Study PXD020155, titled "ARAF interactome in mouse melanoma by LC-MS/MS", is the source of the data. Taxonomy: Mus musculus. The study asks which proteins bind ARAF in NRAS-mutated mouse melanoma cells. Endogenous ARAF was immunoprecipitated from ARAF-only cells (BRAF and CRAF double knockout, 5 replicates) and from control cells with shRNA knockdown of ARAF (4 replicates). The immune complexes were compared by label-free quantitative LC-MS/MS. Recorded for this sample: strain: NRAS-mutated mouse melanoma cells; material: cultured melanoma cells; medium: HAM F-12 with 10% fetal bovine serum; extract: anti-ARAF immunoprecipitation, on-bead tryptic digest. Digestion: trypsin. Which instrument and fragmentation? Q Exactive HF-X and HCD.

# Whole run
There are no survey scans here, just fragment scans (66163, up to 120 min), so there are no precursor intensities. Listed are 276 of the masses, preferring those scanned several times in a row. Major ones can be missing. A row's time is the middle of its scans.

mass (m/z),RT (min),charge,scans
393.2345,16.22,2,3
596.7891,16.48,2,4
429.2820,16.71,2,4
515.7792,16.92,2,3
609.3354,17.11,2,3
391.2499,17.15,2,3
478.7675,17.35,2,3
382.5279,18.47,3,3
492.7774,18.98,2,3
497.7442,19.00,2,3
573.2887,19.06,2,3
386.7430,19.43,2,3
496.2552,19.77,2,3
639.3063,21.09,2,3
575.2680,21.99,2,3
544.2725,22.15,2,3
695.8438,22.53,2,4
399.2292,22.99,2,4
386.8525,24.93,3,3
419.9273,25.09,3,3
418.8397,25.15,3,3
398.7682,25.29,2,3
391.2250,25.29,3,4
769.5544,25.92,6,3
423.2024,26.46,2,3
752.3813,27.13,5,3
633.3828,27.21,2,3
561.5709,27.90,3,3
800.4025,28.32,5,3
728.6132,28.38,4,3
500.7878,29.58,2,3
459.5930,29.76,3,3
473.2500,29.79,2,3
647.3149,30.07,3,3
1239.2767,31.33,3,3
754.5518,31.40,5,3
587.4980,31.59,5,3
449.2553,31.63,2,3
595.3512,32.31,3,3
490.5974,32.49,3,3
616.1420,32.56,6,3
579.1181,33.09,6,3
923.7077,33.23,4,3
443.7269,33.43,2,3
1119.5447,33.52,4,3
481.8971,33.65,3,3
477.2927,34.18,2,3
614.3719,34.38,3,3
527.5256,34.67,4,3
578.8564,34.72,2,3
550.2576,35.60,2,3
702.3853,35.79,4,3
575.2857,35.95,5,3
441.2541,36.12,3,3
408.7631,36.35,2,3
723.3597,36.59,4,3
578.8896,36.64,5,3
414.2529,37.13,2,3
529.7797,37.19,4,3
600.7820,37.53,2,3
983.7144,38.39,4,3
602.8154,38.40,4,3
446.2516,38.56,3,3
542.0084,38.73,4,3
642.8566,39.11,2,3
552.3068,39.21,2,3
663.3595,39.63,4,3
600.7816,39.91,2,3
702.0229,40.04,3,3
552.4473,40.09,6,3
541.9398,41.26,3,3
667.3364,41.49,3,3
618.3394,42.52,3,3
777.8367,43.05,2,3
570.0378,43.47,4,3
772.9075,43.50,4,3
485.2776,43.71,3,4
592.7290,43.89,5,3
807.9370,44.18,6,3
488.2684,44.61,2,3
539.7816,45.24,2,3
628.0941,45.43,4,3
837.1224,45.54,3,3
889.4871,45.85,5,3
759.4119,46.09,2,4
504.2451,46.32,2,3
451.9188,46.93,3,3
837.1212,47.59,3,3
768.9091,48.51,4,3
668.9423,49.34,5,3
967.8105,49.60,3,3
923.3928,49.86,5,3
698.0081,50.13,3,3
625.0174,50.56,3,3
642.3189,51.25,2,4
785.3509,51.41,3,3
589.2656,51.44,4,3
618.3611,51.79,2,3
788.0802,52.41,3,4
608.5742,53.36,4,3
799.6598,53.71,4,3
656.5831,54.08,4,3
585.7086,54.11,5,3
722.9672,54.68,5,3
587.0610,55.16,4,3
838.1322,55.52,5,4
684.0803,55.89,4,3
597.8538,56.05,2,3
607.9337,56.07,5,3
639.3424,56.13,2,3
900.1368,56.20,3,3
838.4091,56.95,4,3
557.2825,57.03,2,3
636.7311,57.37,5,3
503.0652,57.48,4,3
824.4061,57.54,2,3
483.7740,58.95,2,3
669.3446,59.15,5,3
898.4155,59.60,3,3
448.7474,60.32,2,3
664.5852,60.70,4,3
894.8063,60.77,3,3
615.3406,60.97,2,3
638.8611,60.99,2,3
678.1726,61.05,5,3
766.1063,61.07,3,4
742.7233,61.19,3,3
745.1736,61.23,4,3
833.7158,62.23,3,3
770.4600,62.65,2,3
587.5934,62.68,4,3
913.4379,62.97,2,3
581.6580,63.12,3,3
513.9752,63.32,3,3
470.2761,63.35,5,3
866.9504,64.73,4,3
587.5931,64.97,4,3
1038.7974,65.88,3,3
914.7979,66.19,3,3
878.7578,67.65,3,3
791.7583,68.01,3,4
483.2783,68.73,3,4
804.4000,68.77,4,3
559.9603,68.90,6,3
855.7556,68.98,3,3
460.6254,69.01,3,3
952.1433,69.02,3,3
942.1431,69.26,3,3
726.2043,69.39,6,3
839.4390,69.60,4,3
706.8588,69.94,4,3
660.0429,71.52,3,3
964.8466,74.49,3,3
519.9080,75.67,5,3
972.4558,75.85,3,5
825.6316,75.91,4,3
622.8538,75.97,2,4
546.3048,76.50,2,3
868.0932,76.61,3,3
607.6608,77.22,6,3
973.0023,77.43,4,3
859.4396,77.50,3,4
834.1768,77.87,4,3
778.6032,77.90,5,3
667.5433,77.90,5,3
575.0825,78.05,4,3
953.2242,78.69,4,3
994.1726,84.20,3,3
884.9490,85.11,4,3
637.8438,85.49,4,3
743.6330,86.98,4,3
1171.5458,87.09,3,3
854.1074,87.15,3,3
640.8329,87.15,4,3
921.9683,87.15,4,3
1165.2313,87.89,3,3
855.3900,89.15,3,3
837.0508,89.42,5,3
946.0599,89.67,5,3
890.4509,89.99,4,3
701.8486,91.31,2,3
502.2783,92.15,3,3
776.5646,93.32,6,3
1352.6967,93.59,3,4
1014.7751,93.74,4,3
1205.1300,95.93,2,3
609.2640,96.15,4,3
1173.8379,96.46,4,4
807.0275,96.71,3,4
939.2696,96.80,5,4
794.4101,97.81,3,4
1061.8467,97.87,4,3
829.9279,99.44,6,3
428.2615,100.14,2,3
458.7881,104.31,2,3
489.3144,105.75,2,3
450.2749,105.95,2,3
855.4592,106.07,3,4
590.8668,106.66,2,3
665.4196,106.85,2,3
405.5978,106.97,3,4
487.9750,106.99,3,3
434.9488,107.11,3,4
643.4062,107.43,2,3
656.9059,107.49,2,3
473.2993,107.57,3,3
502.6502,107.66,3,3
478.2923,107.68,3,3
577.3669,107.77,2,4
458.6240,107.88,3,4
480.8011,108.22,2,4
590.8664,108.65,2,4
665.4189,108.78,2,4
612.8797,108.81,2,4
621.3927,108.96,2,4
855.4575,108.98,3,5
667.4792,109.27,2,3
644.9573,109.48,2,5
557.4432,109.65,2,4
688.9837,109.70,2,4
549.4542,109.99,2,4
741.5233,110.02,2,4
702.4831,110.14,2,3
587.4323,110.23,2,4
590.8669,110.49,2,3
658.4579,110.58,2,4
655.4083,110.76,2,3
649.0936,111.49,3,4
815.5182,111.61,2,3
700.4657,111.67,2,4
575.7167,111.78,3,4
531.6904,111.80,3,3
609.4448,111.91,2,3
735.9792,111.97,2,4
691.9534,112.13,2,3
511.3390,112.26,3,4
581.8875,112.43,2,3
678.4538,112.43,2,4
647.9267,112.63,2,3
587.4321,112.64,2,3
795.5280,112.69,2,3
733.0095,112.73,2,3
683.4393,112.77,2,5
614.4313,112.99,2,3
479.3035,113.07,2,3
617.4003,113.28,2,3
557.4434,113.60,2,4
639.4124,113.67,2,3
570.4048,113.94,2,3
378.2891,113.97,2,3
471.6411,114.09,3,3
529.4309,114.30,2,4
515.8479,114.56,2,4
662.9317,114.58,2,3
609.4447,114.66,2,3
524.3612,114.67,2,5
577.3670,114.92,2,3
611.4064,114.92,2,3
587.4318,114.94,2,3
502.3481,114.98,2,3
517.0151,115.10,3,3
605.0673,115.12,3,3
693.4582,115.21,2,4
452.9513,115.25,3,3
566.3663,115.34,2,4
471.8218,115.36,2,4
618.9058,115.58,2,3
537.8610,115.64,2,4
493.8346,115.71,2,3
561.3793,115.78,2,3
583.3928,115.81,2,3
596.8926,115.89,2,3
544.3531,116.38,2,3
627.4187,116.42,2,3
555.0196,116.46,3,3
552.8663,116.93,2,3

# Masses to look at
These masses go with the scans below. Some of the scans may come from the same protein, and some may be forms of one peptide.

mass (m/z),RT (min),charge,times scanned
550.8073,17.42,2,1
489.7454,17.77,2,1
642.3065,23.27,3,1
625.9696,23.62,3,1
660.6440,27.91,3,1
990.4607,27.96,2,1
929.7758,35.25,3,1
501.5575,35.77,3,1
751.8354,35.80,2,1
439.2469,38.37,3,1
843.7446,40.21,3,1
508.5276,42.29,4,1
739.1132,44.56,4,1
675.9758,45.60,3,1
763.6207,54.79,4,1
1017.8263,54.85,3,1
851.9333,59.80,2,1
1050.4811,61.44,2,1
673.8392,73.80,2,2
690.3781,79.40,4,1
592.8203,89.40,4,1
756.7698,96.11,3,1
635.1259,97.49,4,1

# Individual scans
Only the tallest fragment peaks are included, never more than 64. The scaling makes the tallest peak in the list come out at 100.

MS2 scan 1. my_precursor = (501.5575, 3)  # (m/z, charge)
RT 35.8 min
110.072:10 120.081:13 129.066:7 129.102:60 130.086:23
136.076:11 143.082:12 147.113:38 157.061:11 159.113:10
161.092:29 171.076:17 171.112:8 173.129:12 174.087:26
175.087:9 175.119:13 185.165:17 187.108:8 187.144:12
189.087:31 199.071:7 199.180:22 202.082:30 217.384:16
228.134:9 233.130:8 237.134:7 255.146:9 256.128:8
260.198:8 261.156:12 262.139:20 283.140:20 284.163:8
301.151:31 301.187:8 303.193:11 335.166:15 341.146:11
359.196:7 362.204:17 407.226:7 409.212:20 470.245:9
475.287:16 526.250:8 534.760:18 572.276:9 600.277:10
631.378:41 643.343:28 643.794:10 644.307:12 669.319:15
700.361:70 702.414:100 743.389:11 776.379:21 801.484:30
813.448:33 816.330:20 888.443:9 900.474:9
Fragment assignments:
120.08  F immonium
129.10  y_1-H2O+
130.09  y_1-NH3+
136.08  Y immonium
147.11  y_1+
189.09  a_2+
199.07  b_2-H2O+
262.14  y_2+
335.17  y_5++
409.21  y_3+
470.25  y_7++
526.25  y_8-NH3++
534.76  y_8++
572.28  y_4+
600.28  y_9++
643.79  y_10++
669.32  y_5+
816.33  b_7-H2O+
Matches:
#1 ESSMERNPYFDK	99%
Source protein: Trinucleotide repeat-containing gene 6A protein (Tnrc6a, Q3UHK8)

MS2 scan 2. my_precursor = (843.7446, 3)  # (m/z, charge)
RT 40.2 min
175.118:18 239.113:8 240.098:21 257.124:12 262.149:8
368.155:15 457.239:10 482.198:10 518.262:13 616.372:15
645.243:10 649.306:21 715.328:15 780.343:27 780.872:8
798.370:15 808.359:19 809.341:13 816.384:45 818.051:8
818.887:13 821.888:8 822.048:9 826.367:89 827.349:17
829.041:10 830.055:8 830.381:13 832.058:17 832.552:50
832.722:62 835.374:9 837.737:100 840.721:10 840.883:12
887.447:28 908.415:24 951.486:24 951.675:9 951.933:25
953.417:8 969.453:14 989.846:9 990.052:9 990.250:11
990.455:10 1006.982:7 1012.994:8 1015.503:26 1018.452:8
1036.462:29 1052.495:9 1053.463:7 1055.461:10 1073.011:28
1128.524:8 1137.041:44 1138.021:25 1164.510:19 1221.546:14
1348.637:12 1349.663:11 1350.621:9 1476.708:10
Fragment assignments:
175.12  y_1+
239.11  b_2-H2O+
240.10  b_2-NH3+
257.12  b_2+
262.15  y_2+
368.16  b_3-NH3+
482.20  b_4-H2O+
518.26  y_4+
649.31  y_5+
780.34  y_6+
780.87  y_13++
837.74  parent-H2O+++
887.45  y_15++
908.42  y_7+
951.49  y_16++
969.45  b_8+
1006.98  y_17-NH3++
1015.50  y_17++
1018.45  y_8-H2O+
1036.46  y_8+
1073.01  y_18++
1128.52  y_19-NH3++
1137.04  y_19++
1164.51  y_9+
1348.64  b_12-NH3+
1350.62  y_11+
1476.71  b_13-NH3+
Matches:
#1 QQQDQQGRPLSVQQQMMQQSR	90%
Source protein: Trinucleotide repeat-containing gene 6A protein (Tnrc6a, Q3UHK8)

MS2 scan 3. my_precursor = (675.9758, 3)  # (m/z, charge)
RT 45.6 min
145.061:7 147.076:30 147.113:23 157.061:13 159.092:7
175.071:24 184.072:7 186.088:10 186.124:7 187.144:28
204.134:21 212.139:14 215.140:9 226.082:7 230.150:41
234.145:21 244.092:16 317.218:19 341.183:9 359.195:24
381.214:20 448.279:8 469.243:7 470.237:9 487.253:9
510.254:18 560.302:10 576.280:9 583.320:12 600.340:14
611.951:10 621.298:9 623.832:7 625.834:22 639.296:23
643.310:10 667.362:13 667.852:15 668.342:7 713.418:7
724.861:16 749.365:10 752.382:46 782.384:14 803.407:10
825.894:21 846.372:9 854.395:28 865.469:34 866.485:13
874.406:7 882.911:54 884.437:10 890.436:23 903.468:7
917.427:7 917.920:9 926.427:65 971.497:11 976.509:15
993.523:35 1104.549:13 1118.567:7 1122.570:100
Fragment assignments:
147.08  a_2+
147.11  y_1+
157.06  b_2-H2O+
159.09  W immonium
175.07  b_2+
186.12  y_2-H2O+
204.13  y_2+
244.09  b_3-H2O+
317.22  y_3+
560.30  y_5+
623.83  y_11++
724.86  y_13++
803.41  y_7+
825.89  y_15++
854.40  y_16++
882.91  y_17++
890.44  y_8+
917.43  y_18-H2O++
917.92  y_18-NH3++
926.43  y_18++
Matches:
#1 SSSGGSDSDRSISGWNELGK	99%
Source protein: Trinucleotide repeat-containing gene 6A protein (Tnrc6a, Q3UHK8)
Probably co-isolated: TKEQILEEFSK (2+, m/z 676.36): b_2+ 230.15, y_2+ 234.15, b_3+ 359.20, y_3+ 381.21, b_4+ 487.25, y_4+ 510.25, y_5+ 639.30, b_6+ 713.42, y_6+ 752.38, y_7+ 865.47, b_8+ 971.50, y_8+ 993.52, b_9+ 1118.57, y_9+ 1122.57

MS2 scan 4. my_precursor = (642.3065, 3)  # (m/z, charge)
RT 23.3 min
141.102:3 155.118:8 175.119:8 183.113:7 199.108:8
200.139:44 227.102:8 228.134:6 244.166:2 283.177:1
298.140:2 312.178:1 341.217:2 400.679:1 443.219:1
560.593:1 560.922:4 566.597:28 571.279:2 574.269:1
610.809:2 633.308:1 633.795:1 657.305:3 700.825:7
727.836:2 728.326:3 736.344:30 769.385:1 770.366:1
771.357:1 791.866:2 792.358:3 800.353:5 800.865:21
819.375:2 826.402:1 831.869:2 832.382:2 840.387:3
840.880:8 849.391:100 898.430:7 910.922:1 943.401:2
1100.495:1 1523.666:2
Fragment assignments:
175.12  y_1+
199.11  int(PE-CO)
200.14  a_2+
227.10  int(PE)
228.13  b_2+
298.14  int(PEA)
312.18  y_2+
443.22  y_3+
566.60  y_15+++
571.28  y_4+
633.80  b_12-NH3++
657.31  y_11++
700.83  y_12++
727.84  y_13-NH3++
736.34  y_13++
770.37  y_6+
791.87  y_14-H2O++
792.36  y_14-NH3++
800.87  y_14++
840.39  y_15-H2O++
840.88  y_15-NH3++
849.39  y_15++
898.43  y_7+
1100.50  y_9+
Matches:
#1 NIPEASGRSDQQAQMHR	99%
Source protein: Trinucleotide repeat-containing gene 6A protein (Tnrc6a, Q3UHK8)

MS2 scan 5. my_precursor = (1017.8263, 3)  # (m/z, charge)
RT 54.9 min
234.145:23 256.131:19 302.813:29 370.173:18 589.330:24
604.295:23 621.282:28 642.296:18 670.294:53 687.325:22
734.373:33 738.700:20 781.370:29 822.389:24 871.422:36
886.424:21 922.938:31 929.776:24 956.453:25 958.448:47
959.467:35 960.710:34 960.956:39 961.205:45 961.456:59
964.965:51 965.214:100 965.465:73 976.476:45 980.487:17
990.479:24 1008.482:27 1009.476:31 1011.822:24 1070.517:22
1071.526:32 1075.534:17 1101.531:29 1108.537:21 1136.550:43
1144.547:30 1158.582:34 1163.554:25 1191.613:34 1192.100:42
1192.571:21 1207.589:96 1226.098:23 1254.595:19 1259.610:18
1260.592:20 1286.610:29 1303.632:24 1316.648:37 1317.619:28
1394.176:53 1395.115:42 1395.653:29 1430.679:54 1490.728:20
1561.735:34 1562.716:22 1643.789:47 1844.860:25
Fragment assignments:
234.15  y_2+
604.30  b_11++
621.28  y_6+
642.30  a_6+
670.29  b_6+
687.33  b_13-H2O++
734.37  y_7+
781.37  y_15++
822.39  y_16-NH3++
871.42  y_8+
922.94  y_18++
958.45  y_9+
980.49  a_9+
990.48  b_9-H2O+
1008.48  b_9+
1011.82  parent-H2O+++
1070.52  y_21-NH3++
1071.53  y_10+
1136.55  b_10+
1158.58  y_11+
1191.61  y_23++
1207.59  b_11+
1259.61  y_12+
1286.61  b_12-H2O+
1316.65  y_13+
1430.68  y_14+
1490.73  b_14+
1561.74  y_15+
1643.79  y_16-NH3+
1844.86  y_18+
Matches:
#1 VSTMNHPQIQAPSVMNGTSLSHLSNGESK	99%
Source protein: Trinucleotide repeat-containing gene 6A protein (Tnrc6a, Q3UHK8)

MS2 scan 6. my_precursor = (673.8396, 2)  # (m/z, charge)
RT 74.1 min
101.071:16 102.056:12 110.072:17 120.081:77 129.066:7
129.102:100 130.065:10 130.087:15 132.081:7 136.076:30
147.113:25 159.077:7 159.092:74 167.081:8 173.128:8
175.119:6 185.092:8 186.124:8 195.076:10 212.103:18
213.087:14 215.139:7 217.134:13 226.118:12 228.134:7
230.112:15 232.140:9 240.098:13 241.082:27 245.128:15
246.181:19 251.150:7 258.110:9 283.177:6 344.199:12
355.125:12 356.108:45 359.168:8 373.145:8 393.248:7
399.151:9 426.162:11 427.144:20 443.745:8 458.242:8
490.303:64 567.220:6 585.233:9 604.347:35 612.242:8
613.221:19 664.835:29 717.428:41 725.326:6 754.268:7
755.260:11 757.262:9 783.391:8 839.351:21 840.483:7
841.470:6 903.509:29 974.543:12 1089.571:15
Fragment assignments:
101.07  a_1+
102.06  E immonium
120.08  F immonium
129.10  y_1-H2O+
130.09  y_1-NH3+
147.11  y_1+
159.09  W immonium
212.10  int(NP)
217.13  int(PF-CO)
228.13  int(IN)
230.11  a_2+
240.10  b_2-H2O+
241.08  b_2-NH3+
245.13  int(PF)
246.18  y_2+
258.11  b_2+
344.20  int(PFV)
355.13  b_3-H2O+
356.11  b_3-NH3+
359.17  int(NPF)
393.25  y_3+
426.16  b_4-H2O+
427.14  b_4-NH3+
443.75  y_7-NH3++
458.24  int(NPFV)
490.30  y_4+
604.35  y_5+
612.24  b_5-H2O+
613.22  b_5-NH3+
664.84  parent-H2O++
717.43  y_6+
725.33  b_6-H2O+
903.51  y_7+
974.54  y_8+
1089.57  y_9+
Matches:
#1 QEDAWINPFVK	99%
Source protein: Trinucleotide repeat-containing gene 6A protein (Tnrc6a, Q3UHK8)

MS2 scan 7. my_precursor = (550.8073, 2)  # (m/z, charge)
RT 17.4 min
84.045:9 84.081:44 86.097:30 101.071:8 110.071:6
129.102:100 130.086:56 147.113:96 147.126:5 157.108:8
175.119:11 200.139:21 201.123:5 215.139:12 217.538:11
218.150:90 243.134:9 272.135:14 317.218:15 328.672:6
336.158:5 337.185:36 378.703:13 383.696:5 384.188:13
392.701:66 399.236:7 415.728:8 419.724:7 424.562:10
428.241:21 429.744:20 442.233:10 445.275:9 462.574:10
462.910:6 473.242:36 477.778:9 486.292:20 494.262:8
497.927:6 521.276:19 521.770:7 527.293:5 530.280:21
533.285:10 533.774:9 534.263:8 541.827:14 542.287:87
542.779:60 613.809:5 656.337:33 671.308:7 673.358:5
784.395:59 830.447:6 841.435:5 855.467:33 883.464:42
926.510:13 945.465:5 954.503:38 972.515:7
Fragment assignments:
84.05  E-H2O immonium
84.08  K-NH3 immonium
86.10  L/I immonium
101.07  Q immonium
129.10  y_1-H2O+
130.09  y_1-NH3+
147.11  y_1+
200.14  y_2-H2O+
201.12  y_2-NH3+
215.14  a_2+
218.15  y_2+
243.13  b_2+
317.22  y_3+
328.67  b_5++
383.70  b_6-H2O++
384.19  b_6-NH3++
392.70  b_6++
399.24  b_3+
429.74  y_7++
442.23  b_7++
445.28  y_4+
494.26  y_8++
527.29  b_4+
656.34  b_5+
784.40  b_6+
855.47  a_7+
883.46  b_7+
926.51  a_8+
954.50  b_8+
Matches:
#1 IERQEQVAK	99%
Source protein: E3 ubiquitin-protein ligase TRIM56 (Trim56, Q80VI1)

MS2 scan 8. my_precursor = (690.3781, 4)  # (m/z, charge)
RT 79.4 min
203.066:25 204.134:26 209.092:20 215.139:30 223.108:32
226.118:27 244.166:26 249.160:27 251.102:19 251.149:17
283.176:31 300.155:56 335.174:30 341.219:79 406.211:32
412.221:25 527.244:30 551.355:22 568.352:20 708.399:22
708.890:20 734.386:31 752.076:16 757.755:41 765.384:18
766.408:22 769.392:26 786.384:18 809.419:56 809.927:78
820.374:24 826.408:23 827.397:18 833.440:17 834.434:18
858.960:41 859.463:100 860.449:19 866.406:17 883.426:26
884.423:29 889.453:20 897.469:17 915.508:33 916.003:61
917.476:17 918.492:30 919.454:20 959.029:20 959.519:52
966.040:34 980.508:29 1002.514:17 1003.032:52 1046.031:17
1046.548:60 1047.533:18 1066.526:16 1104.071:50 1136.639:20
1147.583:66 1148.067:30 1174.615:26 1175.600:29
Fragment assignments:
215.14  b_2+
244.17  y_2+
341.22  y_3+
551.36  y_5+
757.76  y_21+++
915.51  y_16++
916.00  y_16++ isotope
966.04  y_17++
1046.03  b_19-H2O++
Matches:
#1 LTWSPGSVTNTSLAHELWKVPLPPK	90%
Source protein: Trinucleotide repeat-containing gene 6A protein (Tnrc6a, Q3UHK8)
Probably co-isolated: DAIYSDSSSLVSDLKGHFVTQVAMGK (4+, m/z 689.60): y_2+ 204.13, b_3+ 300.16, y_3+ 335.17, y_4+ 406.21, y_7+ 734.39

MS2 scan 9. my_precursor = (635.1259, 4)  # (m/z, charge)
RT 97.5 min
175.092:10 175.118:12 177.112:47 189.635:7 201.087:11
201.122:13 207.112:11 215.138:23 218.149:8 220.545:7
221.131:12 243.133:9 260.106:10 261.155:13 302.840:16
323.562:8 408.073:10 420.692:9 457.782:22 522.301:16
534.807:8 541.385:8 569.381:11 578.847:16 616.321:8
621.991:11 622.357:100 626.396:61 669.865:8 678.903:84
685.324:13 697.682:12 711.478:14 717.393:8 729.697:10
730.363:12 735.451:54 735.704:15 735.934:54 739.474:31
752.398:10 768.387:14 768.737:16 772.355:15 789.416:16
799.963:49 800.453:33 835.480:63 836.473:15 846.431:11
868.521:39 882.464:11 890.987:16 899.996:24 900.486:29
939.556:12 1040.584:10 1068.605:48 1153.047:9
Fragment assignments:
175.12  y_1+
201.09  int(EA)
201.12  int(LS)
215.14  int(IT)
243.13  int(LE)
457.78  y_8++
522.30  y_9++
534.81  b_10++
541.39  a_5+
569.38  b_5+
578.85  y_10++
622.36  y_11++
626.40  b_6+
678.90  y_12++
735.45  y_13++
739.47  b_7+
799.96  y_14++
835.48  y_15++
868.52  b_8+
890.99  y_16-H2O++
900.00  y_16++
939.56  b_9+
1068.61  b_10+
Matches:
#1 RVLSLGLEAEILSLEGAITQRLR	99%
Source protein: E3 ubiquitin-protein ligase TRIM56 (Trim56, Q80VI1)

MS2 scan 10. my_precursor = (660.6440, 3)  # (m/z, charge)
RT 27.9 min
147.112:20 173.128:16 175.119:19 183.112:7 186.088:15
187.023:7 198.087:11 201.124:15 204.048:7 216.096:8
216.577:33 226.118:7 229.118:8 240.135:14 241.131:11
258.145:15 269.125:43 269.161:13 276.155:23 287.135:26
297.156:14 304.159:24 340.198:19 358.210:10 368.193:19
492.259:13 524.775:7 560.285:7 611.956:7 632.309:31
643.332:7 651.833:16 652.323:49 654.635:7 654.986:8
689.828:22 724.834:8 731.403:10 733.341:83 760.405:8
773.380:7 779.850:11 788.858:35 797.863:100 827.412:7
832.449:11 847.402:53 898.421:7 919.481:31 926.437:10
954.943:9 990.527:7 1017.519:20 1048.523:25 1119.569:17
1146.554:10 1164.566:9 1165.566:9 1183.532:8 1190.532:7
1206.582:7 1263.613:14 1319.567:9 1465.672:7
Fragment assignments:
147.11  y_1+
173.13  int(TV-CO)
183.11  int(TV-H2O)
186.09  b_3+
198.09  int(GGT-H2O)
201.12  int(TV)
216.10  int(GGT)
229.12  int(VE)
258.15  y_2-H2O+
269.13  b_4-H2O+
276.16  y_2+
287.14  b_4+
368.19  b_5-H2O+
524.78  y_9++
560.29  y_10++
632.31  y_12++
654.64  parent-H2O+++
689.83  y_13++
724.83  y_14-NH3++
731.40  y_6+
733.34  y_14++
779.85  b_17-NH3++
788.86  y_15-H2O++
797.86  y_15++
832.45  y_7+
847.40  y_16++
919.48  y_8+
926.44  y_18++
954.94  y_19++
1048.52  y_9+
1119.57  y_10+
1206.58  y_11+
1263.61  y_12+
1465.67  y_14+
Matches:
#1 AGGTVESDGSAESTGRLEEK	99%
Source protein: Trinucleotide repeat-containing gene 6A protein (Tnrc6a, Q3UHK8)

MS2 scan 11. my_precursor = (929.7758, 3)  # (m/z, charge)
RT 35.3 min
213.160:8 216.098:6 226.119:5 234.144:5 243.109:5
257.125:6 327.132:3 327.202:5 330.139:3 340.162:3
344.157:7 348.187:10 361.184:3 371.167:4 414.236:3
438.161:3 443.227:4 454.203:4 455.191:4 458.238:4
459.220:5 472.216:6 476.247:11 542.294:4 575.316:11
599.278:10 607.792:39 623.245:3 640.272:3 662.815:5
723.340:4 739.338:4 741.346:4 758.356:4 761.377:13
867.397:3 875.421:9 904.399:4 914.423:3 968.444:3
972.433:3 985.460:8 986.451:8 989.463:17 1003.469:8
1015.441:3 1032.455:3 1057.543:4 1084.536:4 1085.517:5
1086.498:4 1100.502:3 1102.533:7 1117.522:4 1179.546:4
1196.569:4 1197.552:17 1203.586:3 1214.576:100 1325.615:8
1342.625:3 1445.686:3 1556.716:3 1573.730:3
Fragment assignments:
213.16  b_2+
216.10  int(SQ)
226.12  int(QP)
234.14  y_2+
243.11  int(NQ)
257.13  int(QQ)
327.20  b_3+
330.14  int(NSQ)
340.16  int(PQN)
344.16  int(TNQ)
348.19  y_3+
371.17  int(NQQ)
414.24  b_4+
443.23  int(LNSQ)
454.20  int(PQNN)
458.24  y_4-H2O+
459.22  y_4-NH3+
472.22  int(TNQQ)
476.25  y_4+
542.29  b_5+
575.32  y_5+
599.28  y_11-NH3++
607.79  y_11++
640.27  int(PQNNGE)
662.82  y_12-H2O++
741.35  b_7-NH3+
761.38  y_7+
875.42  y_8+
914.42  b_9-H2O+
972.43  y_9-NH3+
985.46  b_10-H2O+
986.45  b_10-NH3+
989.46  y_9+
1003.47  b_10+
1084.54  b_11-H2O+
1085.52  b_11-NH3+
1100.50  y_10-NH3+
1102.53  b_11+
1117.52  y_10+
1196.57  y_11-H2O+
1197.55  y_11-NH3+
1203.59  b_12+
1214.58  y_11+
1325.62  y_12-NH3+
1342.63  y_12+
1445.69  b_14+
1556.72  b_15-NH3+
Matches:
#1 VLNSQSESSAVTNQQPQNNGEVQNSK	99%
Source protein: Trinucleotide repeat-containing gene 6A protein (Tnrc6a, Q3UHK8)

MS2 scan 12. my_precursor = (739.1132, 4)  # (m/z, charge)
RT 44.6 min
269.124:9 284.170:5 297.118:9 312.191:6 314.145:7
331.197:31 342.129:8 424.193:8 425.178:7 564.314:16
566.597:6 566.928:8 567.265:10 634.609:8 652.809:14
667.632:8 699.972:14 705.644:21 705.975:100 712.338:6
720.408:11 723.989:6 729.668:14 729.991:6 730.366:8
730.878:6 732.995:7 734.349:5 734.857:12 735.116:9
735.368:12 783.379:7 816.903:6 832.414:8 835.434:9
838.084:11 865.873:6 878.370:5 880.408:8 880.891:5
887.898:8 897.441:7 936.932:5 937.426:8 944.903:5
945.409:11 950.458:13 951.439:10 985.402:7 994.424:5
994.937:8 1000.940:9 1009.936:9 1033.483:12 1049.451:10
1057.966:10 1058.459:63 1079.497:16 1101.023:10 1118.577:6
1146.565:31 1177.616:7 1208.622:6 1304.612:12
Fragment assignments:
297.12  b_4-NH3+
312.19  int(PLT)
314.15  b_4+
424.19  b_5-H2O+
425.18  b_5-NH3+
564.31  y_4+
652.81  y_11++
720.41  y_6+
734.35  y_19+++
734.86  parent-NH3++++
735.37  b_8-H2O+
816.90  b_16-NH3++
835.43  y_7+
838.08  y_22+++
950.46  y_8+
1079.50  y_9+
1101.02  y_19++
1304.61  y_11+
Matches:
#1 QGGAQPLTPKEGKDQNPQEDDGVFIER	90%
Source protein: E3 ubiquitin-protein ligase TRIM56 (Trim56, Q80VI1)

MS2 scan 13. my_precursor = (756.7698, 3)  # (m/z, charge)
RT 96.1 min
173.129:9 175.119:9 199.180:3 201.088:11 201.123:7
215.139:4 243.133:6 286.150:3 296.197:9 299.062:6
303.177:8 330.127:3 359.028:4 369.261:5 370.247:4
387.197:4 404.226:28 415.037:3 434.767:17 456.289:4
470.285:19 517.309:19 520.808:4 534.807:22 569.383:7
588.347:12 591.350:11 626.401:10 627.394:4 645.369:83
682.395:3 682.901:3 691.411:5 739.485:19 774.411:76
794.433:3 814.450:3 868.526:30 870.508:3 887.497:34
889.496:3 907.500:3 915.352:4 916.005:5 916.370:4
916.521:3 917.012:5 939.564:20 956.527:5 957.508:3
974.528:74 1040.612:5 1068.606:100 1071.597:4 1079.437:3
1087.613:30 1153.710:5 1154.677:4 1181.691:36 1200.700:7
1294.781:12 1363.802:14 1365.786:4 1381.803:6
Relative to scan 9, the neutral mass is about 269.19 Da lighter. Recurring here: scan 9's b_5+, b_6+, b_7+, b_8+, b_9+, b_10+, b_10++ and y_1+.
Fragment assignments:
173.13  int(LS-CO)
175.12  y_1+
201.09  int(EA)
201.12  int(LS)
215.14  int(IT)
243.13  int(LE)
286.15  y_2-NH3+
303.18  y_2+
369.26  b_3+
370.25  b_7++
387.20  y_3-NH3+
404.23  y_3+
434.77  b_8++
456.29  b_4+
470.29  b_9++
517.31  y_4+
534.81  b_10++
569.38  b_5+
588.35  y_5+
591.35  b_11++
626.40  b_6+
645.37  y_6+
682.90  b_13-NH3++
691.41  b_13++
739.49  b_7+
774.41  y_7+
868.53  b_8+
887.50  y_8+
939.56  b_9+
956.53  y_9-H2O+
957.51  y_9-NH3+
974.53  y_9+
1040.61  a_10+
1068.61  b_10+
1087.61  y_10+
1181.69  b_11+
1200.70  y_11+
1294.78  b_12+
1363.80  b_13-H2O+
1381.80  b_13+
Matches:
#1 RVLSLGLEAEILSLEGAITQR	99%
Source protein: E3 ubiquitin-protein ligase TRIM56 (Trim56, Q80VI1)

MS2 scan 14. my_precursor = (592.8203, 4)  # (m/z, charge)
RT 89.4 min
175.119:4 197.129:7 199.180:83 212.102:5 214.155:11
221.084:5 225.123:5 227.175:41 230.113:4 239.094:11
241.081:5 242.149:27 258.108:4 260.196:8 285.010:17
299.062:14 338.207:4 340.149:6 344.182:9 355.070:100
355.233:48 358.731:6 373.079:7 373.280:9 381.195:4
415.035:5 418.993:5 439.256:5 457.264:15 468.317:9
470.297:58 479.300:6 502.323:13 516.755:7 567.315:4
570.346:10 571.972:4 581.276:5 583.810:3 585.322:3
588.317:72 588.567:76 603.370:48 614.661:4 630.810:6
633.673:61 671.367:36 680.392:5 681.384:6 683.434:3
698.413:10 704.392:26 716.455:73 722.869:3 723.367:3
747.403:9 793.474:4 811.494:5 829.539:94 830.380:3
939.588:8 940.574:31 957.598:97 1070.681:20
Fragment assignments:
175.12  y_1+
230.11  a_2+
241.08  b_2-NH3+
258.11  b_2+
340.15  b_3-NH3+
381.20  y_6++
516.76  y_9++
571.97  y_15+++
581.28  y_10++
588.32  parent-H2O++++
588.57  parent-NH3++++
614.66  y_16+++
630.81  y_11++
633.67  y_17+++
671.37  y_18+++
704.39  b_13++
722.87  y_13++
723.37  y_13++ isotope
747.40  y_20+++
Matches:
#1 QEVLGQLRALVEAAEEATRER	99%
Source protein: E3 ubiquitin-protein ligase TRIM56 (Trim56, Q80VI1)
Probably co-isolated: ILQIITELIK (2+, m/z 592.39): b_2+ 227.18, y_2+ 260.20, b_3+ 355.23, y_3+ 373.28, b_4+ 468.32, y_4+ 502.32, y_5+ 603.37, y_6+ 716.46, b_7+ 811.49, y_7+ 829.54, y_8+ 957.60, y_9+ 1070.68

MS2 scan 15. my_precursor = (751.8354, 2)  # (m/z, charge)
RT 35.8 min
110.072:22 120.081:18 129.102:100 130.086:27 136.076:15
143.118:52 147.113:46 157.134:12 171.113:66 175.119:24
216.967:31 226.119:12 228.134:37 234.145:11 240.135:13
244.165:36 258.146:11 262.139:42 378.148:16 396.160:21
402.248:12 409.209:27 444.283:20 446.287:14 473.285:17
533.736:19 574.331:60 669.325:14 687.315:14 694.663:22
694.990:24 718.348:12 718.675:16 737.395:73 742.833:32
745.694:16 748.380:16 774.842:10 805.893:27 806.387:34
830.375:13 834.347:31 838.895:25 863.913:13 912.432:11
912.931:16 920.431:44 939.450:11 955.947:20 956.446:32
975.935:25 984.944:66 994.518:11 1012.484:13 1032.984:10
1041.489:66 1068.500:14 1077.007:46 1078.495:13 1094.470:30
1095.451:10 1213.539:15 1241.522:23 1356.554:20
Same neutral mass as scan 1, in a different charge state and at about the same time. Shared peaks include that scan's y_1+, y_2+, y_3+ and y_5+.
Fragment assignments:
120.08  F immonium
129.10  y_1-H2O+
130.09  y_1-NH3+
136.08  Y immonium
147.11  y_1+
262.14  y_2+
409.21  y_3+
669.33  y_5+
687.32  y_11++
742.83  parent-H2O++
834.35  b_7+
939.45  y_7+
1068.50  y_8+
1094.47  b_9+
1213.54  a_10+
1241.52  b_10+
1356.55  b_11+
Matches:
#1 ESSMERNPYFDK	99%
Source protein: Trinucleotide repeat-containing gene 6A protein (Tnrc6a, Q3UHK8)

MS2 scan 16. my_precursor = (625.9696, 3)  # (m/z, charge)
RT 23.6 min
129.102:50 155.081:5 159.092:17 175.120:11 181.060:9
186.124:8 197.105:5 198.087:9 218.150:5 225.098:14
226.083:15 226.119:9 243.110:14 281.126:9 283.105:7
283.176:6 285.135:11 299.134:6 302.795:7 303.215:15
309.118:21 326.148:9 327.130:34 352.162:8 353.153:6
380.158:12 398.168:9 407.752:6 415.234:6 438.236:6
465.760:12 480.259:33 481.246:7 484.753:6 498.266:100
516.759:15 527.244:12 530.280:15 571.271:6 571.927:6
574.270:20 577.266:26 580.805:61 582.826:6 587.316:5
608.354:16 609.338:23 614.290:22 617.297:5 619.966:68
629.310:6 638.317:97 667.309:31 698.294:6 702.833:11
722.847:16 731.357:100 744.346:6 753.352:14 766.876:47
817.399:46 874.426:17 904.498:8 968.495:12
Fragment assignments:
129.10  y_1-H2O+
159.09  W immonium
225.10  b_2-H2O+
226.08  b_2-NH3+
243.11  b_2+
303.22  y_2+
326.15  b_3-H2O+
327.13  b_3-NH3+
398.17  b_4-NH3+
415.23  y_7++
465.76  y_8++
530.28  y_9++
580.81  y_10++
619.97  parent-H2O+++
629.31  y_11-H2O++
638.32  y_11++
698.29  b_6-H2O+
722.85  y_12-NH3++
731.36  y_12++
766.88  y_13++
817.40  y_14++
874.43  y_15++
Matches:
#1 QNTAWDTETSPRGERK	99%
Source protein: Trinucleotide repeat-containing gene 6A protein (Tnrc6a, Q3UHK8)

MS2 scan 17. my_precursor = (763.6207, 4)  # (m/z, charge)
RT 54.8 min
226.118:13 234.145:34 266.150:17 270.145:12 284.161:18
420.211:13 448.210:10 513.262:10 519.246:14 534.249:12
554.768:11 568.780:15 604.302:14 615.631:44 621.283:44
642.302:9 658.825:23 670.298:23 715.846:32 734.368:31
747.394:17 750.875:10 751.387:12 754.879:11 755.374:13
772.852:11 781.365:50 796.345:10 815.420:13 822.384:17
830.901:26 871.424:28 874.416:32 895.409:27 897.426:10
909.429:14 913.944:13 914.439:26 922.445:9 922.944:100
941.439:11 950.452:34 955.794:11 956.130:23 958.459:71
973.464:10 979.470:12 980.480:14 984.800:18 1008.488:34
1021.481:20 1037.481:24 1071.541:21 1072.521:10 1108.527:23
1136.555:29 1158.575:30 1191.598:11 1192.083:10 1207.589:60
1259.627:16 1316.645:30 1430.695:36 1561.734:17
The same neutral mass as scan 5, in a different charge state and at about the same time. The peaks in common include that scan's y_11+, y_12+, y_13+, y_14+, y_15+, y_15++, y_18++ and y_23++.
Fragment assignments:
226.12  int(PQ)
234.15  y_2+
266.15  int(PSV-H2O)
270.15  b_3-H2O+
284.16  int(PSV)
420.21  y_4+
448.21  b_8++
534.25  y_5+
568.78  b_10++
604.30  b_11++
615.63  y_18+++
621.28  y_6+
642.30  a_6+
658.83  y_13++
670.30  b_6+
715.85  y_14++
734.37  y_7+
772.85  y_15-NH3++
781.37  y_15++
822.38  y_16-NH3++
830.90  y_16++
871.42  y_8+
874.42  y_17++
895.41  b_8+
913.94  y_18-H2O++
914.44  y_18-NH3++
922.94  y_18++
941.44  y_9-NH3+
955.79  y_27+++
956.13  y_27+++ isotope
958.46  y_9+
984.80  y_28+++
1008.49  b_9+
1071.54  y_10+
1136.56  b_10+
1158.58  y_11+
1191.60  y_23++
1207.59  b_11+
1259.63  y_12+
1316.65  y_13+
1430.70  y_14+
1561.73  y_15+
Matches:
#1 VSTMNHPQIQAPSVMNGTSLSHLSNGESK	99%
Source protein: Trinucleotide repeat-containing gene 6A protein (Tnrc6a, Q3UHK8)

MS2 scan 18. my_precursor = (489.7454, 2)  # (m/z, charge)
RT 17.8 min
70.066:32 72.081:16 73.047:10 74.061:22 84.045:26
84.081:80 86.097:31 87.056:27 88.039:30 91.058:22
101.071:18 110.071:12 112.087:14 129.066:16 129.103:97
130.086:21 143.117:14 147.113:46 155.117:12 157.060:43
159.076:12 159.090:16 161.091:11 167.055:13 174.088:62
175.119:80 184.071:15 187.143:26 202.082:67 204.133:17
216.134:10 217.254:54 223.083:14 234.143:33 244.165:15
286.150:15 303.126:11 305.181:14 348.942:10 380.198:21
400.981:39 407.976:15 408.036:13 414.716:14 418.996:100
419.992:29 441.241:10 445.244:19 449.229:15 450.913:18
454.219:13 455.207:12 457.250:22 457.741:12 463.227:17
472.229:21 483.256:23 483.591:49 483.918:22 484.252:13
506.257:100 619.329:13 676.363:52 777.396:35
Fragment assignments:
74.06  T immonium
84.05  Q-NH3 immonium
84.08  K-NH3 immonium
86.10  L/I immonium
87.06  a_1+
101.07  Q immonium
129.10  y_1-H2O+
130.09  y_1-NH3+
147.11  y_1+
174.09  a_2+
184.07  b_2-H2O+
202.08  b_2+
216.13  y_2-H2O+
234.14  y_2+
303.13  b_3+
380.20  y_8-H2O++
449.23  y_4+
506.26  y_5+
619.33  y_6+
676.36  y_7+
777.40  y_8+
Matches:
#1 NSTGLGSQSK	99%
Source protein: Trinucleotide repeat-containing gene 6A protein (Tnrc6a, Q3UHK8)

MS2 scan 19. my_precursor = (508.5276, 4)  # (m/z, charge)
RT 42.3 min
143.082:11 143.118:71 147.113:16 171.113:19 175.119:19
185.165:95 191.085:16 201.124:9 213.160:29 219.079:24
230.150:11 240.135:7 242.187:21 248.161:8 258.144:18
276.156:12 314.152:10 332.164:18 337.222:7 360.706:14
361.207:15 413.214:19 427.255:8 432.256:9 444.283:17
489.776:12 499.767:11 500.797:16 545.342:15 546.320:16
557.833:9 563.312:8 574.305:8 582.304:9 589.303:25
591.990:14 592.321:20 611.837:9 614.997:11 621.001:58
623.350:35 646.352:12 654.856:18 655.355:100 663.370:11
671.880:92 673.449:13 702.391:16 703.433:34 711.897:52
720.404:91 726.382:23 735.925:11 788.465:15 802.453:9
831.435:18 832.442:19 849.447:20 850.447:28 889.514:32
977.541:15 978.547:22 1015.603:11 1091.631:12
Fragment assignments:
143.12  a_2+
171.11  b_2+
175.12  y_1+
230.15  a_3+
240.14  b_3-H2O+
258.14  b_3+
337.22  y_5++
432.26  y_3+
545.34  y_4+
557.83  y_9++
591.99  y_15+++
592.32  y_15+++ isotope
621.00  y_16+++
623.35  y_10++
663.37  y_11-NH3++
671.88  y_11++
735.93  y_12++
788.47  y_6+
Matches:
#1 GLSSDTKPMVNLDKLKER	99%
Source protein: SAP domain-containing ribonucleoprotein (Sarnp, Q9D1J3)
Probably co-isolated: VLSMLKEPPLHEK (3+, m/z 507.62): y_1+ 147.11, b_2+ 213.16, y_2+ 276.16, y_3+ 413.21, y_6+ 720.40, y_7+ 849.45, y_8+ 977.54

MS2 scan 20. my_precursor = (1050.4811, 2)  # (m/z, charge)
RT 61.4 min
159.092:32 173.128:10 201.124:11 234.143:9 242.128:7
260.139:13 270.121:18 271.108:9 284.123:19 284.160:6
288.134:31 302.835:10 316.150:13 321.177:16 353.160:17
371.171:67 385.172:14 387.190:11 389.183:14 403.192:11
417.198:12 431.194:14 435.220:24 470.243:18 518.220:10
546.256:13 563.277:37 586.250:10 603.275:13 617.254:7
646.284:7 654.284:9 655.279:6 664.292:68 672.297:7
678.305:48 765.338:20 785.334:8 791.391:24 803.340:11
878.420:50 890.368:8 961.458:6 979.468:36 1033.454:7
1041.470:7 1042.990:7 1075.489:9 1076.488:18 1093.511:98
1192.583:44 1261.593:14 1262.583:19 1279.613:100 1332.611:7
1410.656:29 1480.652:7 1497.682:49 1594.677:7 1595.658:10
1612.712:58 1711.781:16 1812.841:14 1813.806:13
Fragment assignments:
159.09  W immonium
173.13  int(TV-CO)
201.12  int(TV)
234.14  y_2+
260.14  a_2+
270.12  b_2-H2O+
288.13  b_2+
316.15  int(TVD)
321.18  y_3+
371.17  b_3-H2O+
389.18  b_3+
417.20  int(TTVD)
435.22  y_4+
470.24  b_4-H2O+
546.26  y_5-NH3+
563.28  y_5+
603.28  b_5+
672.30  b_6-H2O+
678.31  y_6+
791.39  y_7+
803.34  b_7-H2O+
878.42  y_8+
890.37  b_8-H2O+
961.46  y_9-H2O+
979.47  y_9+
1041.47  parent-H2O++
1076.49  y_10-NH3+
1093.51  y_10+
1192.58  y_11+
1261.59  y_12-H2O+
1262.58  y_12-NH3+
1279.61  y_12+
1410.66  y_13+
1480.65  y_14-NH3+
1497.68  y_14+
1612.71  y_15+
1711.78  y_16+
1812.84  y_17+
Matches:
#1 WTTVDSMSVNTSLDQNSSK	99%
Source protein: Trinucleotide repeat-containing gene 6A protein (Tnrc6a, Q3UHK8)

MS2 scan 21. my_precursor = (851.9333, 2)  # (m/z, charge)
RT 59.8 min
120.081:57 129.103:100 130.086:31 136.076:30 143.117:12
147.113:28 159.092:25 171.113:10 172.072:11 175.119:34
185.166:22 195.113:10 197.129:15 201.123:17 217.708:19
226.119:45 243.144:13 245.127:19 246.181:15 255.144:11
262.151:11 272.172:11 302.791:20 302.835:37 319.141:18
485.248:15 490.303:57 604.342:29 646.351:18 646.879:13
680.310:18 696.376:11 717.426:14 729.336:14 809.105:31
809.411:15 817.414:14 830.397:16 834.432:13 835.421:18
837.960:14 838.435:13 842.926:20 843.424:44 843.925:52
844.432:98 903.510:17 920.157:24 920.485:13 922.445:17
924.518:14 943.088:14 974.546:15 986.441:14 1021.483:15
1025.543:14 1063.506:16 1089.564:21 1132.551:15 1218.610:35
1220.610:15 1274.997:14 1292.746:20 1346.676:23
Relative to scan 6, the neutral mass is about 356.19 Da heavier. The peaks in common include scan 6's y_1+, y_2+, y_4+, y_5+, y_6+, y_7+, y_8+ and y_9+.
Fragment assignments:
120.08  F immonium
129.10  y_1-H2O+
130.09  y_1-NH3+
147.11  y_1+
159.09  W immonium
246.18  y_2+
485.25  b_5+
490.30  y_4+
604.34  y_5+
717.43  y_6+
729.34  b_13++
842.93  parent-H2O++
843.42  parent-NH3++
843.93  parent-NH3++ isotope
844.43  parent-NH3++ 2nd isotope
903.51  y_7+
974.55  y_8+
986.44  b_9+
1089.56  y_9+
1218.61  y_10+
1346.68  y_11+
Matches:
#1 GGNKQEDAWINPFVK	98%
Source protein: Trinucleotide repeat-containing gene 6A protein (Tnrc6a, Q3UHK8)

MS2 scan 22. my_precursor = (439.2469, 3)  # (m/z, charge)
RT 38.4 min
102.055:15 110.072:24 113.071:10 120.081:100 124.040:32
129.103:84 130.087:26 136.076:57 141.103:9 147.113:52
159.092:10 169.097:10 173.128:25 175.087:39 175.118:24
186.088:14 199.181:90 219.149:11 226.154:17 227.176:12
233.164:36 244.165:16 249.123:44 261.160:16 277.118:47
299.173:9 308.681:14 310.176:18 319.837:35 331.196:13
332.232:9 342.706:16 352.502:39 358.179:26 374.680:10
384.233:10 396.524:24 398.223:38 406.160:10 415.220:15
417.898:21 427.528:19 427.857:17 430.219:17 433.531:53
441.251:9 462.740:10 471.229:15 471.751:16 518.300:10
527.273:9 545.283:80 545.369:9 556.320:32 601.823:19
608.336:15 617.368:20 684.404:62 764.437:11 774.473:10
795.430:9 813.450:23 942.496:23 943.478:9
Fragment assignments:
102.06  E immonium
120.08  F immonium
129.10  y_1-H2O+
130.09  y_1-NH3+
147.11  y_1+
199.18  a_2+
226.15  y_2-H2O+
227.18  b_2+
244.17  y_2+
331.20  y_3+
342.71  y_6++
398.22  y_7-H2O++
406.16  int(FEE)
441.25  y_4-H2O+
462.74  y_8-H2O++
471.75  y_8++
545.28  y_9++
601.82  y_10++
684.40  y_6+
795.43  y_7-H2O+
813.45  y_7+
942.50  y_8+
Matches:
#1 LIFEEPKQSPK	99%
Source protein: E3 ubiquitin-protein ligase TRIM56 (Trim56, Q80VI1)

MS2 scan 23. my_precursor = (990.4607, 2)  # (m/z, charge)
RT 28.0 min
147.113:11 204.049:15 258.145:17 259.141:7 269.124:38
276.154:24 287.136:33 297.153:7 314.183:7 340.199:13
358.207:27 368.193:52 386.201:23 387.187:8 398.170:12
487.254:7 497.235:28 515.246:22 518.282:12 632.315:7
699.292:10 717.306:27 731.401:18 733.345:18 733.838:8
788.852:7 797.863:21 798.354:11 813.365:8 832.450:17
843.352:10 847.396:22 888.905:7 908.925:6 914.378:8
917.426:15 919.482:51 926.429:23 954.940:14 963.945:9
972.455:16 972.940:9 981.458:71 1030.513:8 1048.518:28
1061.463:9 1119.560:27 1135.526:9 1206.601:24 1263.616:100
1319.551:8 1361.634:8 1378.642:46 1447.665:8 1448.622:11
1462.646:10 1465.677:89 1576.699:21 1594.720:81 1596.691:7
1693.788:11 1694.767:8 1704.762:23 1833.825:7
Same neutral mass as scan 10, at another charge and at about the same time. Shared peaks include that scan's y_12+, y_12++, y_14+, y_14++, y_15++, y_16++, y_18++ and y_19++.
Fragment assignments:
147.11  y_1+
258.15  y_2-H2O+
259.14  a_4+
269.12  b_4-H2O+
276.15  y_2+
287.14  b_4+
358.21  a_5+
368.19  b_5-H2O+
386.20  b_5+
387.19  y_3-H2O+
487.25  a_6+
497.24  b_6-H2O+
515.25  b_6+
518.28  y_4+
632.32  y_12++
699.29  b_8-H2O+
717.31  b_8+
731.40  y_6+
733.35  y_14++
788.85  y_15-H2O++
797.86  y_15++
832.45  y_7+
843.35  b_10-H2O+
847.40  y_16++
888.91  y_17-H2O++
914.38  b_11-H2O+
919.48  y_8+
926.43  y_18++
954.94  y_19++
981.46  parent-H2O++
1030.51  y_9-H2O+
1048.52  y_9+
1119.56  y_10+
1206.60  y_11+
1263.62  y_12+
1361.63  y_13-NH3+
1378.64  y_13+
1447.67  y_14-H2O+
1462.65  b_16+
1465.68  y_14+
1576.70  y_15-H2O+
1594.72  y_15+
1693.79  y_16+
1704.76  b_18+
1833.83  b_19+
Matches:
#1 AGGTVESDGSAESTGRLEEK	99%
Source protein: Trinucleotide repeat-containing gene 6A protein (Tnrc6a, Q3UHK8)

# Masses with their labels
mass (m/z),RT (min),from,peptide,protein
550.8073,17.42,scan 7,IERQEQVAK,Trim56
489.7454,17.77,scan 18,NSTGLGSQSK,Tnrc6a
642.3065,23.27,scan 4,NIPEASGRSDQQAQMHR,Tnrc6a
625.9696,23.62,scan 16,QNTAWDTETSPRGERK,Tnrc6a
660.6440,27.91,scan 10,AGGTVESDGSAESTGRLEEK,Tnrc6a
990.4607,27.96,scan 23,AGGTVESDGSAESTGRLEEK,Tnrc6a
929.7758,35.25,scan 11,VLNSQSESSAVTNQQPQNNGEVQNSK,Tnrc6a
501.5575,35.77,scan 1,ESSMERNPYFDK,Tnrc6a
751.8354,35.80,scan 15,ESSMERNPYFDK,Tnrc6a
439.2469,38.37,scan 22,LIFEEPKQSPK,Trim56
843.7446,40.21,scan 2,QQQDQQGRPLSVQQQMMQQSR,Tnrc6a
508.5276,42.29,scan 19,GLSSDTKPMVNLDKLKER,Sarnp
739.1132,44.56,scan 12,QGGAQPLTPKEGKDQNPQEDDGVFIER,Trim56
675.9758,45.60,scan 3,SSSGGSDSDRSISGWNELGK,Tnrc6a
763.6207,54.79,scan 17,VSTMNHPQIQAPSVMNGTSLSHLSNGESK,Tnrc6a
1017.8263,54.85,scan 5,VSTMNHPQIQAPSVMNGTSLSHLSNGESK,Tnrc6a
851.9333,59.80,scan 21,GGNKQEDAWINPFVK,Tnrc6a
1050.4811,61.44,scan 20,WTTVDSMSVNTSLDQNSSK,Tnrc6a
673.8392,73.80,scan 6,QEDAWINPFVK,Tnrc6a
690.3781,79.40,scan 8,LTWSPGSVTNTSLAHELWKVPLPPK,Tnrc6a
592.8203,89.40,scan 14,QEVLGQLRALVEAAEEATRER,Trim56
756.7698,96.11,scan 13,RVLSLGLEAEILSLEGAITQR,Trim56
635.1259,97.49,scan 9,RVLSLGLEAEILSLEGAITQRLR,Trim56

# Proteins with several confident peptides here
- Scans 1, 2, 3, 4, 5, 6, 8, 10, 11, 15, 16, 17, 18, 20, 21 and 23: 13 peptides of Trinucleotide repeat-containing gene 6A protein (Tnrc6a, Q3UHK8). These scans cover residues 154-179, 270-279, 470-498, 651-670, 715-730, 858-877, 1010-1026, 1177-1191, 1253-1264, 1374-1394, 1473-1491 and 1636-1660 of its 1896 residues.
- Scans 7, 9, 12, 13, 14 and 22: 6 peptides of E3 ubiquitin-protein ligase TRIM56 (Trim56, Q80VI1). These scans cover residues 271-291, 295-303, 311-333, 368-378 and 406-432 of its 734 residues.